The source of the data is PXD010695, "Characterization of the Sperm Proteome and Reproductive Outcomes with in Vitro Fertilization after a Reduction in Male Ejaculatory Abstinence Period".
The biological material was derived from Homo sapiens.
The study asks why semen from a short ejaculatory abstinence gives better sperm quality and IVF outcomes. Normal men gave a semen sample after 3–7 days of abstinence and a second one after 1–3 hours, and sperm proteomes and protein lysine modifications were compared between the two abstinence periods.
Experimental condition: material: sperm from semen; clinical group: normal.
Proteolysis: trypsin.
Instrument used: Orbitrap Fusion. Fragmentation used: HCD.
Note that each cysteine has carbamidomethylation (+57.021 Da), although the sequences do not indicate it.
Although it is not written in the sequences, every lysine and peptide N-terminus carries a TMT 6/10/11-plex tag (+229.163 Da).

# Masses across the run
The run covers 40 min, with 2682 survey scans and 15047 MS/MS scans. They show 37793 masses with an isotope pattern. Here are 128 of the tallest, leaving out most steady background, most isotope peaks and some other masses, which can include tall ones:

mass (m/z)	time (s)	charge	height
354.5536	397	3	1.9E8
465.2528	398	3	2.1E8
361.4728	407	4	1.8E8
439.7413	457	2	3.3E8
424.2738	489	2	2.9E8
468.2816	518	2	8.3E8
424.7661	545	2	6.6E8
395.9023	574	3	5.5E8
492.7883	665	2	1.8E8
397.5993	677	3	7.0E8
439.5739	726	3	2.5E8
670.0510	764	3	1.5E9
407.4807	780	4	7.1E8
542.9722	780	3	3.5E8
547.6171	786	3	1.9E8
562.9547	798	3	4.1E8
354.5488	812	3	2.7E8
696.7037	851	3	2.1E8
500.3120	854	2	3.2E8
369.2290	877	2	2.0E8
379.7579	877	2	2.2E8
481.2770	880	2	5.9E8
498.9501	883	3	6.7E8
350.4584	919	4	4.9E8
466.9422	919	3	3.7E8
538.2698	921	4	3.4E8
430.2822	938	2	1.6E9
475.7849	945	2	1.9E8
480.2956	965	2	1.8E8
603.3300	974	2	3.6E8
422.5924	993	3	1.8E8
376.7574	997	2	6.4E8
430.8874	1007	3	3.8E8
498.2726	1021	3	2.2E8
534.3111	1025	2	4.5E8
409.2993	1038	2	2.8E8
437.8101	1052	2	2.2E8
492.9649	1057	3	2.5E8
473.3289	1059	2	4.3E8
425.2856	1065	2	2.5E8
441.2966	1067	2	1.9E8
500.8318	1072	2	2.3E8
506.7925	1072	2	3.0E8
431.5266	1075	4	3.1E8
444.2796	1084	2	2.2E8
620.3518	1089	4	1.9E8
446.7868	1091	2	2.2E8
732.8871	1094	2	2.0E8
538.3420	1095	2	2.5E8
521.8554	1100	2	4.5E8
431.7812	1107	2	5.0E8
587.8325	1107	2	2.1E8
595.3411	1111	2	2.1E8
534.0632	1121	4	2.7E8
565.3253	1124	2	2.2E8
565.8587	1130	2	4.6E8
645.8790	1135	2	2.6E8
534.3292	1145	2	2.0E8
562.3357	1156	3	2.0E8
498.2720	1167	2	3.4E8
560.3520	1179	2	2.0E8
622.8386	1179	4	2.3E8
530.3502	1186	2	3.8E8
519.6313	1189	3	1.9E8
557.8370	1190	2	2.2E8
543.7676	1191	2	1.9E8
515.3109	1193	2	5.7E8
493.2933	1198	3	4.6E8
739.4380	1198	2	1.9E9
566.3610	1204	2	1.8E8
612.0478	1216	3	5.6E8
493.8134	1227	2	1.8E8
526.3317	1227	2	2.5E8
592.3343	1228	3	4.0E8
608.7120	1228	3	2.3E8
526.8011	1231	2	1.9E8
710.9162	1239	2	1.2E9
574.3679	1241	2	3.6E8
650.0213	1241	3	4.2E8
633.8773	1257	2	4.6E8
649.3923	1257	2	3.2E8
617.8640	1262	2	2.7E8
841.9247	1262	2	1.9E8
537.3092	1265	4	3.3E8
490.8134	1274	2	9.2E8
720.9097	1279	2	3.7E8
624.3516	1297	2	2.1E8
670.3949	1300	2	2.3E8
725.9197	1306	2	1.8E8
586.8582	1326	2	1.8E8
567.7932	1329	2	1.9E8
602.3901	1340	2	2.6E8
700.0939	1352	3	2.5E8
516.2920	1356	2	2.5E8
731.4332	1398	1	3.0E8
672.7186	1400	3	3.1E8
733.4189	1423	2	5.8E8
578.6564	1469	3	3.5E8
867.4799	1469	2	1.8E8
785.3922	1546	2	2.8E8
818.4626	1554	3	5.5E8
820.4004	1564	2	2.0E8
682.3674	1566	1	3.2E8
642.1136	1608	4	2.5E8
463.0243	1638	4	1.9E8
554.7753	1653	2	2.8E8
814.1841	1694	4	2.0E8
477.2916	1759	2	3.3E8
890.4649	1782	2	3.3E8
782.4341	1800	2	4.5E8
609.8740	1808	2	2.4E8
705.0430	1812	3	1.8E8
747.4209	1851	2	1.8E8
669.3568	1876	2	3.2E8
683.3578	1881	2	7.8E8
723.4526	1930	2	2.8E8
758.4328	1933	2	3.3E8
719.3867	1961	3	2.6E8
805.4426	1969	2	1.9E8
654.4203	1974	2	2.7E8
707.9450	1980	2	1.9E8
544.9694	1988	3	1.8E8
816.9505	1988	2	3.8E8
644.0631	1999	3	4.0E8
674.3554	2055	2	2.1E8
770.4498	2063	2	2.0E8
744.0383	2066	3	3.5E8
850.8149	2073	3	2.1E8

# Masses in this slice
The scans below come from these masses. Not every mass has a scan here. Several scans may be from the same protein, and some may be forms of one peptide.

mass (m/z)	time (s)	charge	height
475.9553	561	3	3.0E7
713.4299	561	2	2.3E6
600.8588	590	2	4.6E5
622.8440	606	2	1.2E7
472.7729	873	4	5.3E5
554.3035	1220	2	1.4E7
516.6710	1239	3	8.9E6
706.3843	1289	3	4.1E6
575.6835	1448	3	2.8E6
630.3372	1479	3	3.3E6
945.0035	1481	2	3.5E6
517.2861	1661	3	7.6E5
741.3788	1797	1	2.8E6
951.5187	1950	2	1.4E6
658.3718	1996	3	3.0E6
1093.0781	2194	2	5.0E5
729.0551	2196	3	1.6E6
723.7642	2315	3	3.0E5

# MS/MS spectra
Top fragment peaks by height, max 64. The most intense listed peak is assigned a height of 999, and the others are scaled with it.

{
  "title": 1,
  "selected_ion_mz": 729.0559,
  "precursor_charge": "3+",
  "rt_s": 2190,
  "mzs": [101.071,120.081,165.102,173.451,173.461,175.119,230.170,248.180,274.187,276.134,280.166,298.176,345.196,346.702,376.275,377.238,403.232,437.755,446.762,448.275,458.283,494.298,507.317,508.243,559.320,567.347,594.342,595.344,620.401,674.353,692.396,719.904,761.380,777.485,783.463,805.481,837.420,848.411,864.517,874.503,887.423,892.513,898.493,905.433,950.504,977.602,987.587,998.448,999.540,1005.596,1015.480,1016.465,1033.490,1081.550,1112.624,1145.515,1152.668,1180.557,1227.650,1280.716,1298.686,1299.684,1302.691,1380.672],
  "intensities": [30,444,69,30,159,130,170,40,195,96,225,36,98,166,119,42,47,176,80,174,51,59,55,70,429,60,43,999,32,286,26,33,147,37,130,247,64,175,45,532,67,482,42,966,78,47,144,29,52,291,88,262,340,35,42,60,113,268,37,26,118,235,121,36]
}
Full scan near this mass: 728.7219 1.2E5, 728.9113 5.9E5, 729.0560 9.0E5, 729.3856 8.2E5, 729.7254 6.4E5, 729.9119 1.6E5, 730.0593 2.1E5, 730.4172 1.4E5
Matched peaks:
175.119  y_1 +R
274.187  y_2 +V
403.232  y_3 +E
559.320  y_5 +GV
280.166  y_5 2+
674.353  y_6 +D
761.380  y_7 +S
848.411  y_8 +S
905.433  y_9 +G
1033.490  y_10 +Q
1180.557  y_11 +F
1380.672  y_13 +SL
377.238  b_1 +F
448.275  b_2 +A
595.344  b_3 +F
692.396  b_4 +P
805.481  b_5 +L
892.513  b_6 +S
1005.596  b_7 +L
1152.668  b_8 +F
1280.716  b_9 +Q
887.423  y_9-H2O
1015.480  y_10-H2O
1016.465  y_10-NH3
508.243  y_10-H2O 2+
874.503  b_6-H2O
987.587  b_7-H2O
567.347  a_3
777.485  a_5
864.517  a_6
977.602  a_7
276.134  int. FQ
298.176  int. PLS
101.071  imm(Q)
120.081  imm(F)
230.170  tag ion
Putative peptide: FAFPLSLFQGSSDGVEVR
Chance of being right: 99%
Protein: Translation initiation factor eIF2B subunit epsilon (EIF2B5, Q13144)

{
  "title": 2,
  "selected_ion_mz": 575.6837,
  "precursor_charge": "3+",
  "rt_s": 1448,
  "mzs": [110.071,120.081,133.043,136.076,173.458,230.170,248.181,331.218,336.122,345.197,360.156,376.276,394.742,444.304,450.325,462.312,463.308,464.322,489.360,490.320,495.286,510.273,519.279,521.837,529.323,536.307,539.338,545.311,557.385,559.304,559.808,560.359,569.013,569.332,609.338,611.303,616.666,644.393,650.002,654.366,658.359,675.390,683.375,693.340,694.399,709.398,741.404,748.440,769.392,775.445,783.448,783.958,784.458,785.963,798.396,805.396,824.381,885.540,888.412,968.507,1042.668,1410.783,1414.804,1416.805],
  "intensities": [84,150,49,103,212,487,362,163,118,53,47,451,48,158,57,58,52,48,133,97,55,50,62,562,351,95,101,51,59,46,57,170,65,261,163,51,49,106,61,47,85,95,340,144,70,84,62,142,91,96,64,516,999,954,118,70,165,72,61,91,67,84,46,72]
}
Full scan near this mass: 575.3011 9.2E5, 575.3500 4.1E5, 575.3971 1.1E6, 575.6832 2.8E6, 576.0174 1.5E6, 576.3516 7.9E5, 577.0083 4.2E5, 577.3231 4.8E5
Matched peaks:
376.276  y_1 +K
536.307  y_2 +C
683.375  y_3 +F
798.396  y_4 +D
968.507  y_6 +GL
464.322  b_5 2+
1042.668  b_6 +D
521.837  b_6 2+
675.390  b_8 2+ +FC
519.279  y_2-NH3
120.081  imm(F)
133.043  imm(C(cam))
230.170  tag ion
Putative peptide: GKIGLDFCK
Chance of being right: 99%
Protein: ATP-dependent RNA helicase DDX3Y (DDX3Y, O15523) (or a close relative)

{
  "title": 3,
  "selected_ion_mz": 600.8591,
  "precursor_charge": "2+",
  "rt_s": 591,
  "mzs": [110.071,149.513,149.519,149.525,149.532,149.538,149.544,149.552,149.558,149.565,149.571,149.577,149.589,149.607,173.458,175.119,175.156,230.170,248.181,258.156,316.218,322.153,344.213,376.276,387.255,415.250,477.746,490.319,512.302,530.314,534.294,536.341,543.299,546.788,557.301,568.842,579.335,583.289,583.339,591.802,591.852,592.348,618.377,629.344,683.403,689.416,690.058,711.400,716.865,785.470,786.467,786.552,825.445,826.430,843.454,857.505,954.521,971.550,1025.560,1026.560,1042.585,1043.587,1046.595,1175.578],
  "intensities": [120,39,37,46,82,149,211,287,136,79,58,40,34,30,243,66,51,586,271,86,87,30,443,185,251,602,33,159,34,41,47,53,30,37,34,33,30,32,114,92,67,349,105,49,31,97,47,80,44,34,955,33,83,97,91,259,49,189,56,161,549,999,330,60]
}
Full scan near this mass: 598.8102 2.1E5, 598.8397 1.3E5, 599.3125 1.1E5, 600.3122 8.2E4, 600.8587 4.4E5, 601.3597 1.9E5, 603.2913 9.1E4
Matched peaks:
376.276  y_1 +K
490.319  y_2 +N
618.377  y_3 +Q
689.416  y_4 +A
786.467  y_5 +P
857.505  y_6 +A
344.213  b_1 +N
415.250  b_2 +A
512.302  b_3 +P
583.339  b_4 +A
711.400  b_5 +Q
825.445  b_6 +N
316.218  a_1
387.255  a_2
683.403  a_5
591.852  prec-H2O 2+
592.348  prec-NH3 2+
230.170  tag ion
Putative peptide: NAPAQNK
Chance of being right: 99%
Protein: Protein FAM135A (FAM135A, Q9P2D6)

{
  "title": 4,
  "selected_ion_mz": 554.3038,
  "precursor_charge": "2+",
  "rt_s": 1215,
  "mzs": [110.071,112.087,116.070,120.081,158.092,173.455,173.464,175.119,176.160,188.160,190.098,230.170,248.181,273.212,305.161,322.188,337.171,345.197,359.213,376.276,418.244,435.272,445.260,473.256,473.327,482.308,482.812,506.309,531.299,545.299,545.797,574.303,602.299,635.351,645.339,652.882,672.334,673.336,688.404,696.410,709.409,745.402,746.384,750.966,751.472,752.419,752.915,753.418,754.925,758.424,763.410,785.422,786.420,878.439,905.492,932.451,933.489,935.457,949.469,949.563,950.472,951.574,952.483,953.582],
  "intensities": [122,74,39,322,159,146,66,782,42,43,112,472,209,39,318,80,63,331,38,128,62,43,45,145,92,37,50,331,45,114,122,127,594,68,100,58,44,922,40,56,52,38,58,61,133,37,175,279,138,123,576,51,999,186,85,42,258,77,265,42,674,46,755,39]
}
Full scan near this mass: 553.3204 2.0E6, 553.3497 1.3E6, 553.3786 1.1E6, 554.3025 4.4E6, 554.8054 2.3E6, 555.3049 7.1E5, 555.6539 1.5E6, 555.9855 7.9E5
Matched peaks:
175.119  y_1 +R
322.188  y_2 +F
435.272  y_3 +L
506.309  y_4 +A
635.351  y_5 +E
763.410  y_6 +Q
345.197  b_1 +D
473.256  b_2 +Q
602.299  b_3 +E
673.336  b_4 +A
786.420  b_5 +L
933.489  b_6 +F
158.092  y_1-NH3
305.161  y_2-NH3
418.244  y_3-NH3
745.402  y_6-H2O
746.384  y_6-NH3
445.260  a_2
574.303  a_3
645.339  a_4
758.424  a_5
905.492  a_6
545.299  prec-H2O 2+
112.087  imm(R-NH3)
120.081  imm(F)
230.170  tag ion
545.797  prec-H2O 2+ 13C
Putative peptide: DQEALFR
Chance of being right: 99%
Protein: Coiled-coil domain-containing protein 81 (CCDC81, Q6ZN84)

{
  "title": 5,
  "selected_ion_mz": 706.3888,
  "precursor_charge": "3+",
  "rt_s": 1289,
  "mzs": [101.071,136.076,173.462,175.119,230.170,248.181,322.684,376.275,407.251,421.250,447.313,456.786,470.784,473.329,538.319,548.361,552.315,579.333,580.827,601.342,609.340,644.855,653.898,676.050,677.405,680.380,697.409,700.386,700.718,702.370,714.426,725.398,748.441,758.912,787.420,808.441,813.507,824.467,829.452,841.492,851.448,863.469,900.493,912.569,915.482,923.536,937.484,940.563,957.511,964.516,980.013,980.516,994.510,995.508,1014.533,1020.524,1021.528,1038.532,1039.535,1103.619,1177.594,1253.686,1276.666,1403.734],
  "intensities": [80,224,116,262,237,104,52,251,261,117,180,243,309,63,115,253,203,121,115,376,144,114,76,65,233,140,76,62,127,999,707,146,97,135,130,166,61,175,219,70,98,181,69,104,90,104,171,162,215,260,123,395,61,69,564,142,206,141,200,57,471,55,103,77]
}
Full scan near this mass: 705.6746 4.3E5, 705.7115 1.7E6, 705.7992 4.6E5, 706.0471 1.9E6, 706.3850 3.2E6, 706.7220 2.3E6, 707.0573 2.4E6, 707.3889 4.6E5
Matched peaks:
175.119  y_1 +R
601.342  y_5
714.426  y_6 +I
829.452  y_7 +D
900.493  y_8 +A
957.511  y_9 +G
1014.533  y_10 +G
1177.594  y_11 +Y
1276.666  y_12 +V
841.492  b_5
421.250  b_5 2+
940.563  b_6 +V
470.784  b_6 2+
1103.619  b_7 +Y
552.315  b_7 2+
580.827  b_8 2+ +G
609.340  b_9 2+ +G
644.855  b_10 2+ +A
1403.734  b_11 +D
702.370  b_11 2+
758.912  b_12 2+ +I
787.420  b_13 2+ +G
851.448  b_14 2+ +Q
915.482  b_15 2+ +Q
725.398  b_4-NH3
824.467  b_5-NH3
923.536  b_6-NH3
912.569  a_6
700.386  prec-H2O 3+
700.718  prec-NH3 3+
101.071  imm(Q)
136.076  imm(Y)
230.170  tag ion
Putative peptide: VRPCVVYGGADIGQQIR
Chance of being right: 99%
Protein: ATP-dependent RNA helicase DDX3Y (DDX3Y, O15523) (or a close relative)

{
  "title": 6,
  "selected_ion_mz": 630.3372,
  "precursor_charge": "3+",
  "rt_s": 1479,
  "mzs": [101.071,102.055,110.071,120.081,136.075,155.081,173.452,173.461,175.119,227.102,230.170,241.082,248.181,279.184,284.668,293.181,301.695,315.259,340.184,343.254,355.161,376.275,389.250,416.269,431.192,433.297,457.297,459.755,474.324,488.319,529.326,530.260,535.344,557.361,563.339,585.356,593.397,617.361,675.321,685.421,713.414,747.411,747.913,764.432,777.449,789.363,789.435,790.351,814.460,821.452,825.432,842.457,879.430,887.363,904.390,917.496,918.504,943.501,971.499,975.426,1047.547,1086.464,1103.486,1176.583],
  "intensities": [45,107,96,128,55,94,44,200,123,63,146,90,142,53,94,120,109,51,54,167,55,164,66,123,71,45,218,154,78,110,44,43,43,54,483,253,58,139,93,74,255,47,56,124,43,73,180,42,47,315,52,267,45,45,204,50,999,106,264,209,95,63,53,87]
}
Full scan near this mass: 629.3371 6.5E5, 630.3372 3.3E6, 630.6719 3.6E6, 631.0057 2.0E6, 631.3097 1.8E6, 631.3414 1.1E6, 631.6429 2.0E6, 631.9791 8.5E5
Matched peaks:
175.119  y_1 +R
389.250  y_3 +IT
488.319  y_4 +V
617.361  y_5 +E
764.432  y_6 +F
821.452  y_7 +G
918.504  y_8 +P
459.755  y_8 2+
1047.547  y_9 +E
1176.583  y_10 +E
343.254  b_1 +I
457.297  b_2 +N
585.356  b_3 +Q
713.414  b_4 +Q
842.457  b_5 +E
971.499  b_6 +E
747.411  y_6-NH3
825.432  b_5-NH3
315.259  a_1
557.361  a_3
685.421  a_4
814.460  a_5
943.501  a_6
155.081  int. PG
227.102  int. EP
431.192  int. EPGF
530.260  int. PGFEV
101.071  imm(Q)
102.055  imm(E)
120.081  imm(F)
230.170  tag ion
Putative peptide: INQQEEPGFEVITR
Chance of being right: 99%
Protein: TBC1 domain family member 15 (TBC1D15, Q8TC07)

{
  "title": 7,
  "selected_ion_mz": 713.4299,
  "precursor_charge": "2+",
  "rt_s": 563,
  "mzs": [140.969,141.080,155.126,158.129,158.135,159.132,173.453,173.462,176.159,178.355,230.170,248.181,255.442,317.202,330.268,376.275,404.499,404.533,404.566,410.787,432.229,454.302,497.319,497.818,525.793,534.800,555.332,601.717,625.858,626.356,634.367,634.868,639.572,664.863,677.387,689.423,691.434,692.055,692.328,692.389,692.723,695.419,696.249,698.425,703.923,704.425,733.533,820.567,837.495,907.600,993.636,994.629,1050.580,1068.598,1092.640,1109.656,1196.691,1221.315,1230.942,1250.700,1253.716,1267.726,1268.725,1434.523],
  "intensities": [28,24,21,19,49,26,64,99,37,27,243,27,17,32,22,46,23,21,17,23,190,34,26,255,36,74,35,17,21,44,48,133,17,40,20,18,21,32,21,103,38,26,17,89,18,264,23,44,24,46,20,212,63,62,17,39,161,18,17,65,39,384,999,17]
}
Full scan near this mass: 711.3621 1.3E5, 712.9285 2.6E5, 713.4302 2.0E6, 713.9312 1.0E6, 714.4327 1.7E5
Matched peaks:
376.275  y_1 +K
733.533  y_2 +K
820.567  y_3 +S
907.600  y_4 +S
454.302  y_4 2+
994.629  y_5 +S
497.818  y_5 2+
1109.656  y_6 +D
555.332  y_6 2+
317.202  b_1 +S
432.229  b_2 +D
1050.580  b_6
525.793  b_6 2+
704.425  prec-H2O 2+
230.170  tag ion
Putative peptide: SDSSSKK
Chance of being right: 99%
Protein: Protein disulfide-isomerase A6 (PDIA6, Q15084)

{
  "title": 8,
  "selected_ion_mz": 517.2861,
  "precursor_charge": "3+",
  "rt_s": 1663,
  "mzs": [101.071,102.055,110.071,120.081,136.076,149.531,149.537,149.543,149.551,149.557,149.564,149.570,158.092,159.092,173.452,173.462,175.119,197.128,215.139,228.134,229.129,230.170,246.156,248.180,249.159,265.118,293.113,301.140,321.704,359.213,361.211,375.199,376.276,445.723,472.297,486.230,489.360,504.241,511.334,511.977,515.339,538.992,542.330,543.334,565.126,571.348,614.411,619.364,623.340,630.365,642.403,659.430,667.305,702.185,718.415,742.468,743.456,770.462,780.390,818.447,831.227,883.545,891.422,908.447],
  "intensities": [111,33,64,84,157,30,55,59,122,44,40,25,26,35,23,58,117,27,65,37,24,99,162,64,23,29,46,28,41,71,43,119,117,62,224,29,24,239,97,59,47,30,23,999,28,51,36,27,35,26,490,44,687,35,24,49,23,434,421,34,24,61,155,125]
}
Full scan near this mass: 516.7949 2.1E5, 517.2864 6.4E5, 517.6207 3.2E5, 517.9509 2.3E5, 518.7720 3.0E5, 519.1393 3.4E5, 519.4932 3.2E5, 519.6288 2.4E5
Matched peaks:
175.119  y_1 +R
246.156  y_2 +A
375.199  y_3 +E
504.241  y_4 +E
667.305  y_5 +Y
780.390  y_6 +I
908.447  y_7 +Q
359.213  b_1 +E
472.297  b_2 +L
543.334  b_3 +A
642.403  b_4 +V
770.462  b_5 +Q
883.545  b_6 +I
158.092  y_1-NH3
229.129  y_2-NH3
486.230  y_4-H2O
891.422  y_7-NH3
445.723  y_7-H2O 2+
515.339  a_3
614.411  a_4
742.468  a_5
228.134  int. VQ
265.118  int. YE-CO
293.113  int. YE
101.071  imm(Q)
102.055  imm(E)
136.076  imm(Y)
230.170  tag ion
Putative peptide: ELAVQIYEEAR
Chance of being right: 99%
Protein: ATP-dependent RNA helicase DDX3Y (DDX3Y, O15523) (or a close relative)

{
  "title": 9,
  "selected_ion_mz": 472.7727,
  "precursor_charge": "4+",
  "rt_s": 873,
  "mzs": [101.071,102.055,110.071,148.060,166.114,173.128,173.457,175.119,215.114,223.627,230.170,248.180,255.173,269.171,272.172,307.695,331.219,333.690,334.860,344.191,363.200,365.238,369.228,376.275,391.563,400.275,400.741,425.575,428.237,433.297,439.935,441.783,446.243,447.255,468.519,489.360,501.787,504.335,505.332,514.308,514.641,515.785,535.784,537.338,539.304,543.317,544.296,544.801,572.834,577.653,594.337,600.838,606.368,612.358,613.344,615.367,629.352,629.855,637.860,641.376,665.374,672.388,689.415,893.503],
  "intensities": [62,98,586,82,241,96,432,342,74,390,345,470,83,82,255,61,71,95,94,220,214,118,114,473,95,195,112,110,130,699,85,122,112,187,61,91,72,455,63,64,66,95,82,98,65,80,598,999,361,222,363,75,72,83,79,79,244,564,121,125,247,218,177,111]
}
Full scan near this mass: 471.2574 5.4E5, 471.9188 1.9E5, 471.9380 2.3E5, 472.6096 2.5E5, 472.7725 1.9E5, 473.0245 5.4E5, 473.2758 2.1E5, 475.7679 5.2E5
Matched peaks:
175.119  y_1 +R
331.219  y_2 +R
166.114  y_2 2+
446.243  y_3 +N[+0.9840]
223.627  y_3 2+
400.741  y_7 2+
544.801  b_6 2+
594.337  b_7 2+ +V
629.855  b_8 2+ +A
665.374  b_9 2+ +A
428.237  y_3-H2O
215.114  y_3-NH3 2+
613.344  y_5-NH3
468.519  prec-NH3 4+
615.367  int. KAEG
102.055  imm(E)
230.170  tag ion
Putative peptide: EKAEGDVAALN[+0.9840]RR
Chance of being right: 90%
Protein: Tropomyosin alpha-4 chain (TPM4, P67936)

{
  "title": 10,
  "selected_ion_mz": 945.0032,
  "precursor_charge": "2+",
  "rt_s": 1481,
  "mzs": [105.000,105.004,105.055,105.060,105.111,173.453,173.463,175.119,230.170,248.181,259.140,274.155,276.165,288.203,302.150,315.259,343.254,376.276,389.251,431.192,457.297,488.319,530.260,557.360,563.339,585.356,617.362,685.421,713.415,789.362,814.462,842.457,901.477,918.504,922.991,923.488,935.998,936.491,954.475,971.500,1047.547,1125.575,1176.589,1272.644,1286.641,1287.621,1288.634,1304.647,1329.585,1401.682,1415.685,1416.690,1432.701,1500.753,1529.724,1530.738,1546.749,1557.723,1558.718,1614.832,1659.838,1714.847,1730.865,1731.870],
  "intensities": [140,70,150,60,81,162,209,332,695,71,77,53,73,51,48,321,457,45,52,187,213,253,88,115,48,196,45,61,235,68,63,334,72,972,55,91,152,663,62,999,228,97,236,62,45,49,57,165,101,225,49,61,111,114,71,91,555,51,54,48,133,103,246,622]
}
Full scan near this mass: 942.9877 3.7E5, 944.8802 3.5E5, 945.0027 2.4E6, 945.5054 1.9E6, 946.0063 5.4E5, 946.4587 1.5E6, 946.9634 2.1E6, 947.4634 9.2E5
The same neutral mass as scan 6, at another charge and at about the same time. The peaks in common include scan 6's b_6, y_1, y_3, y_4, y_5, y_8, y_9 and y_10.
Matched peaks:
175.119  y_1 +R
276.165  y_2 +T
389.251  y_3 +I
488.319  y_4 +V
617.362  y_5 +E
918.504  y_8 +PGF
1047.547  y_9 +E
1176.589  y_10 +E
1304.647  y_11 +Q
1432.701  y_12 +Q
1546.749  y_13 +N
343.254  b_1 +I
457.297  b_2 +N
585.356  b_3 +Q
713.415  b_4 +Q
842.457  b_5 +E
971.500  b_6 +E
1125.575  b_8 +PG
1272.644  b_9 +F
1401.682  b_10 +E
1500.753  b_11 +V
259.140  y_2-NH3
901.477  y_8-NH3
1286.641  y_11-H2O
1287.621  y_11-NH3
1415.685  y_12-NH3
1529.724  y_13-NH3
954.475  b_6-NH3
315.259  a_1
557.360  a_3
685.421  a_4
814.462  a_5
935.998  prec-H2O 2+
936.491  prec-NH3 2+
302.150  int. PGF
431.192  int. EPGF
530.260  int. PGFEV
230.170  tag ion
1288.634  y_11-NH3 13C
1416.690  y_12-NH3 13C
1530.738  y_13-NH3 13C
Putative peptide: INQQEEPGFEVITR
Chance of being right: 99%
Protein: TBC1 domain family member 15 (TBC1D15, Q8TC07)

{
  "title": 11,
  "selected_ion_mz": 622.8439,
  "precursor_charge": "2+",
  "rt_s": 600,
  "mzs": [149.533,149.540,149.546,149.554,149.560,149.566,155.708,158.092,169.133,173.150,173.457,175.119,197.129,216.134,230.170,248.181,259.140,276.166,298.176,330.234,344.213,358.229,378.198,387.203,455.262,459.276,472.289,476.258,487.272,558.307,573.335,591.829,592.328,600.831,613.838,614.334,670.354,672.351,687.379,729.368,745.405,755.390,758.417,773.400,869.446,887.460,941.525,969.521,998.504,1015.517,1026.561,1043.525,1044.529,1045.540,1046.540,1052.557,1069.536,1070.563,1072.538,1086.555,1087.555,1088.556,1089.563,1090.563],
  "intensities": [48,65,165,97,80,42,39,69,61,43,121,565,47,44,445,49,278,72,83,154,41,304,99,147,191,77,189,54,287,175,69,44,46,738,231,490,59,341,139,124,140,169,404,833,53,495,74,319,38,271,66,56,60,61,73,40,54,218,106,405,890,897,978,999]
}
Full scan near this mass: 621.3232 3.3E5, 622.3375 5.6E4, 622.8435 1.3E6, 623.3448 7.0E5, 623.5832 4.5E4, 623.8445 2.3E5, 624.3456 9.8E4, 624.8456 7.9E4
Matched peaks:
175.119  y_1 +R
276.166  y_2 +T
472.289  y_4 +PV
573.335  y_5 +T
687.379  y_6 +N
758.417  y_7 +A
887.460  y_8 +E
358.229  b_1 +Q
487.272  b_2 +E
558.307  b_3 +A
672.351  b_4 +N
773.400  b_5 +T
969.521  b_7 +PV
1070.563  b_8 +T
158.092  y_1-NH3
259.140  y_2-NH3
455.262  y_4-NH3
670.354  y_6-NH3
869.446  y_8-H2O
755.390  b_5-H2O
1052.557  b_8-H2O
330.234  a_1
459.276  a_2
745.405  a_5
941.525  a_7
613.838  prec-H2O 2+
614.334  prec-NH3 2+
169.133  int. PV-CO
197.129  int. PV
298.176  int. TPV
230.170  tag ion
Putative peptide: QEANTPVTR
Chance of being right: 99%
Protein: Arrestin domain-containing protein 5 (ARRDC5, A6NEK1)

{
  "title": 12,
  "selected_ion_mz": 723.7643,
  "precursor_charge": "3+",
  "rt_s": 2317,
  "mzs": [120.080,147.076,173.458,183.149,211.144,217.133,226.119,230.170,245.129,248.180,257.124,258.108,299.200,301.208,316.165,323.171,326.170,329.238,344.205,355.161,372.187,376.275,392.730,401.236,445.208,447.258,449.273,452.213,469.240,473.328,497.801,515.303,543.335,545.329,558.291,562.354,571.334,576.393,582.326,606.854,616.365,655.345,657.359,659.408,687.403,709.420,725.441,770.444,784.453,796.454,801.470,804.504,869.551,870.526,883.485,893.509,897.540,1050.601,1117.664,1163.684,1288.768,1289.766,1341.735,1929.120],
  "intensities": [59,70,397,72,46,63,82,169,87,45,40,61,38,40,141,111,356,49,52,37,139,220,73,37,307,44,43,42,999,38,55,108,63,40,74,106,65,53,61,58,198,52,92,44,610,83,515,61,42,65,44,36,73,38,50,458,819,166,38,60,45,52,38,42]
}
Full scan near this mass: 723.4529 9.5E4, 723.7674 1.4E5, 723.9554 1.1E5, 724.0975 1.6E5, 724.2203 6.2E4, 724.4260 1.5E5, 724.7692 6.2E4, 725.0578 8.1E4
Matched peaks:
376.275  y_1 +K
562.354  y_2 +W
709.420  y_3 +F
796.454  y_4 +S
893.509  y_5 +P
447.258  y_5 2+
301.208  b_1 +A
515.303  b_3 +DV
725.441  b_5 +PL
1050.601  b_8 +PLD
1163.684  b_9 +L
545.329  y_2-NH3
326.170  int. PLD
120.080  imm(F)
230.170  tag ion
Putative peptide: ADVPLPLDLLPSFWK
Chance of being right: 99%
Protein: Probable E3 ubiquitin-protein ligase HECTD4 (HECTD4, Q9Y4D8)
Probably mixed in: VVDVLDSIK (2+), giving b_3 543.335, y_3 576.393, y_5 804.504, y_8 1117.664

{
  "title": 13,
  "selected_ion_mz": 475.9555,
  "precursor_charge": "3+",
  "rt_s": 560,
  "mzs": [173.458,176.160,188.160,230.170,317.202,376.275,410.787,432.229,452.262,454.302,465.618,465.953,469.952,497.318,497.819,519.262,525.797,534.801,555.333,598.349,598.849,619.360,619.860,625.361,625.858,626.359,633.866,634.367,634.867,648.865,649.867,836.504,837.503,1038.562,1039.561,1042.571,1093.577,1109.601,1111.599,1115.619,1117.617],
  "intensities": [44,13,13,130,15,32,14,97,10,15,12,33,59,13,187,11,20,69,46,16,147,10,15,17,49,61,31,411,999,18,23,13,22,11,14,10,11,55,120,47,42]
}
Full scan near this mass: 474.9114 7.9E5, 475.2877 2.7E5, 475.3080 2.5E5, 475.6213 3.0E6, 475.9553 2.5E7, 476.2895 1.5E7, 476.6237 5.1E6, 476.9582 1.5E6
The same neutral mass as scan 7, in a different charge state and at about the same time. The peaks in common include scan 7's b_1, b_2, b_6 2+, y_1, y_4 2+, y_5 2+ and y_6 2+.
Matched peaks:
376.275  y_1 +K
410.787  y_3 2+ +SK
454.302  y_4 2+ +S
497.819  y_5 2+ +S
555.333  y_6 2+ +D
317.202  b_1 +S
432.229  b_2 +D
519.262  b_3 +S
525.797  b_6 2+ +SSK
469.952  prec-H2O 3+
230.170  tag ion
Putative peptide: SDSSSKK
Chance of being right: 99%
Protein: Protein disulfide-isomerase A6 (PDIA6, Q15084)

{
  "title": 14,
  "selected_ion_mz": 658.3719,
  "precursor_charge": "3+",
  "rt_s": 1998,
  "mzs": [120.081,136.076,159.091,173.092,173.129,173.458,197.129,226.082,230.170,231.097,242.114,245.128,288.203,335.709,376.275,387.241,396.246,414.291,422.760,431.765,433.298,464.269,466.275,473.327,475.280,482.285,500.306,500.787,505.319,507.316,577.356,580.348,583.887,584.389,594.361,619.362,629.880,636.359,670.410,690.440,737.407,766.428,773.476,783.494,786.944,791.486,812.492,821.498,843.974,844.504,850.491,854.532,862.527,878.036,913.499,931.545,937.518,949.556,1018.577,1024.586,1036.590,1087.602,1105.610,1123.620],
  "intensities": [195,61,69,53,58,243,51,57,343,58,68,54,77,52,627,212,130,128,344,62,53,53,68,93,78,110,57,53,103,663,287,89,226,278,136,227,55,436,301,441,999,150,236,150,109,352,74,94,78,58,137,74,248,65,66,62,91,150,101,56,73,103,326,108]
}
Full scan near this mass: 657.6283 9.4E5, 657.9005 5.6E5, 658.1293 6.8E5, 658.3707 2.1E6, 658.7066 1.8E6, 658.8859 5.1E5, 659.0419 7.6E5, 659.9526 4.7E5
Matched peaks:
376.275  y_1 +K
507.316  y_2 +M
636.359  y_3 +E
737.407  y_4 +T
850.491  y_5 +I
937.518  y_6 +S
464.269  b_2 +FS
577.356  b_3 +L
690.440  b_4 +L
791.486  b_5 +T
862.527  b_6 +A
949.556  b_7 +S
1036.590  b_8 +S
1123.620  b_9 +S
773.476  b_5-H2O
931.545  b_7-H2O
1018.577  b_8-H2O
1105.610  b_9-H2O
173.092  int. TA
231.097  int. TE
120.081  imm(F)
230.170  tag ion
Putative peptide: FSLLTASSSITEMK
Chance of being right: 99%
Protein: Brefeldin A-inhibited guanine nucleotide-exchange protein 2 (ARFGEF2, Q9Y6D5)

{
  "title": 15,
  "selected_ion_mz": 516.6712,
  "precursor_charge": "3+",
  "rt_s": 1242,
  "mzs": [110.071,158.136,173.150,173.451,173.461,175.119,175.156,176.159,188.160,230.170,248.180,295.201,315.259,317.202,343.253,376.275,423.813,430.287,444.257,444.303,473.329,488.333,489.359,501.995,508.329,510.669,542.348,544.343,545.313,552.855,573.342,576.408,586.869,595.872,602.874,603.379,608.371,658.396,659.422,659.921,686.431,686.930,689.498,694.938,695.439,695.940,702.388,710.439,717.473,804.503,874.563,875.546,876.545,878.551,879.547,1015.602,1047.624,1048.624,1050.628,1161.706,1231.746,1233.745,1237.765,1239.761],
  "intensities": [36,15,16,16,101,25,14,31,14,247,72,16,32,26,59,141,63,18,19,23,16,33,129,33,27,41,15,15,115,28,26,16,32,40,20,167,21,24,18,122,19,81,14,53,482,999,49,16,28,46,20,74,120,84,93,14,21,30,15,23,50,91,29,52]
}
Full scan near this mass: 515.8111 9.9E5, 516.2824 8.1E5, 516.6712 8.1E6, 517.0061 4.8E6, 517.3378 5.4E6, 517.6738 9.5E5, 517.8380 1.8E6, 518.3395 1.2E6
Matched peaks:
376.275  y_1 +K
423.813  y_3 2+ +LK
488.333  y_4 2+ +E
552.855  y_5 2+ +E
603.379  y_6 2+ +T
343.253  b_1 +L
444.303  b_2 +T
573.342  b_3 +E
702.388  b_4 +E
586.869  b_6 2+ +LK
544.343  y_5-NH3 2+
315.259  a_1
510.669  prec-H2O 3+
230.170  tag ion
Putative peptide: LTEELKK
Chance of being right: 95%
Protein: Acetyl-coenzyme A synthetase, cytoplasmic (ACSS2, Q9NR19) (or a close relative)

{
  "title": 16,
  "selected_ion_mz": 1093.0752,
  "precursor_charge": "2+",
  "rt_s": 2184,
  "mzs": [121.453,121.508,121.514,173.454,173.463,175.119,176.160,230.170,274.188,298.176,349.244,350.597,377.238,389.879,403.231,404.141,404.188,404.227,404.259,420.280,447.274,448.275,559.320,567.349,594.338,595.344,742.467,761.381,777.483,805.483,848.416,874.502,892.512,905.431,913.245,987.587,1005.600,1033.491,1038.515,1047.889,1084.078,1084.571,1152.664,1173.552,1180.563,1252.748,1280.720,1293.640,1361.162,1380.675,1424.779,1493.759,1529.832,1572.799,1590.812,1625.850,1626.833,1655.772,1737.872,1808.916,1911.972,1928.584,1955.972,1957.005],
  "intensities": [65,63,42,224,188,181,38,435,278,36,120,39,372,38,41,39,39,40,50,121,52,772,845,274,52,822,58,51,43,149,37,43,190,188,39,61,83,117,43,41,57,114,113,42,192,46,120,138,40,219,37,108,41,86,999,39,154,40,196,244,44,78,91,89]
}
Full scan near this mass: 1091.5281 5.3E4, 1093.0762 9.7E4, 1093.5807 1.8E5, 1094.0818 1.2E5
The same neutral mass as scan 1, at another charge and at about the same time. Shared peaks include scan 1's y_3, y_5, y_7, y_8, y_9, y_10, y_11 and y_13.
Matched peaks:
175.119  y_1 +R
274.188  y_2 +V
403.231  y_3 +E
559.320  y_5 +GV
761.381  y_7 +SD
848.416  y_8 +S
905.431  y_9 +G
1033.491  y_10 +Q
1180.563  y_11 +F
1293.640  y_12 +L
1380.675  y_13 +S
1493.759  y_14 +L
1590.812  y_15 +P
1737.872  y_16 +F
1808.916  y_17 +A
377.238  b_1 +F
448.275  b_2 +A
595.344  b_3 +F
805.483  b_5 +PL
892.512  b_6 +S
1005.600  b_7 +L
1152.664  b_8 +F
1280.720  b_9 +Q
1424.779  b_11 +GS
1626.833  b_13 +SD
1911.972  b_16 +GVE
1572.799  y_15-H2O
874.502  b_6-H2O
987.587  b_7-H2O
349.244  a_1
420.280  a_2
567.349  a_3
777.483  a_5
1084.078  prec-H2O 2+
1084.571  prec-NH3 2+
298.176  int. PLS
230.170  tag ion
Putative peptide: FAFPLSLFQGSSDGVEVR
Chance of being right: 99%
Protein: Translation initiation factor eIF2B subunit epsilon (EIF2B5, Q13144)

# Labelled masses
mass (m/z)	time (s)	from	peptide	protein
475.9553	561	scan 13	SDSSSKK	PDIA6
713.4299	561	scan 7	SDSSSKK	PDIA6
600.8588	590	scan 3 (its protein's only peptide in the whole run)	NAPAQNK	FAM135A (rests on one peptide)
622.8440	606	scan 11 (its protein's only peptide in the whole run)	QEANTPVTR	ARRDC5 (rests on one peptide)
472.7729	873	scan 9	EKAEGDVAALN[+0.9840]RR	TPM4
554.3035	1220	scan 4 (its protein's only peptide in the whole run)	DQEALFR	CCDC81 (rests on one peptide)
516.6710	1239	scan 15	LTEELKK	ACSS2 (or a close relative)
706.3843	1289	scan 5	VRPCVVYGGADIGQQIR	DDX3Y (or a close relative)
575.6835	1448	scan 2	GKIGLDFCK	DDX3Y (or a close relative)
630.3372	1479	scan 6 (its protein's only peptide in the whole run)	INQQEEPGFEVITR	TBC1D15 (rests on one peptide)
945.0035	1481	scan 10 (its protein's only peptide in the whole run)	INQQEEPGFEVITR	TBC1D15 (rests on one peptide)
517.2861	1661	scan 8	ELAVQIYEEAR	DDX3Y (or a close relative)
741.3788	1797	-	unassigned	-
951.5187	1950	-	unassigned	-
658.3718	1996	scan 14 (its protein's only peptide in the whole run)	FSLLTASSSITEMK	ARFGEF2 (rests on one peptide)
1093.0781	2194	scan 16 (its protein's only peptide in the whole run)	FAFPLSLFQGSSDGVEVR	EIF2B5 (rests on one peptide)
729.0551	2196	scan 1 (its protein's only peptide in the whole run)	FAFPLSLFQGSSDGVEVR	EIF2B5 (rests on one peptide)
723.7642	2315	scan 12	ADVPLPLDLLPSFWK	HECTD4

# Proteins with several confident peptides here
- Scans 2, 5 and 8: 3 peptides of ATP-dependent RNA helicase DDX3Y (DDX3Y, O15523). These scans cover residues 275-285, 293-309 and 332-340 of its 660 residues. Each could also come from a close relative.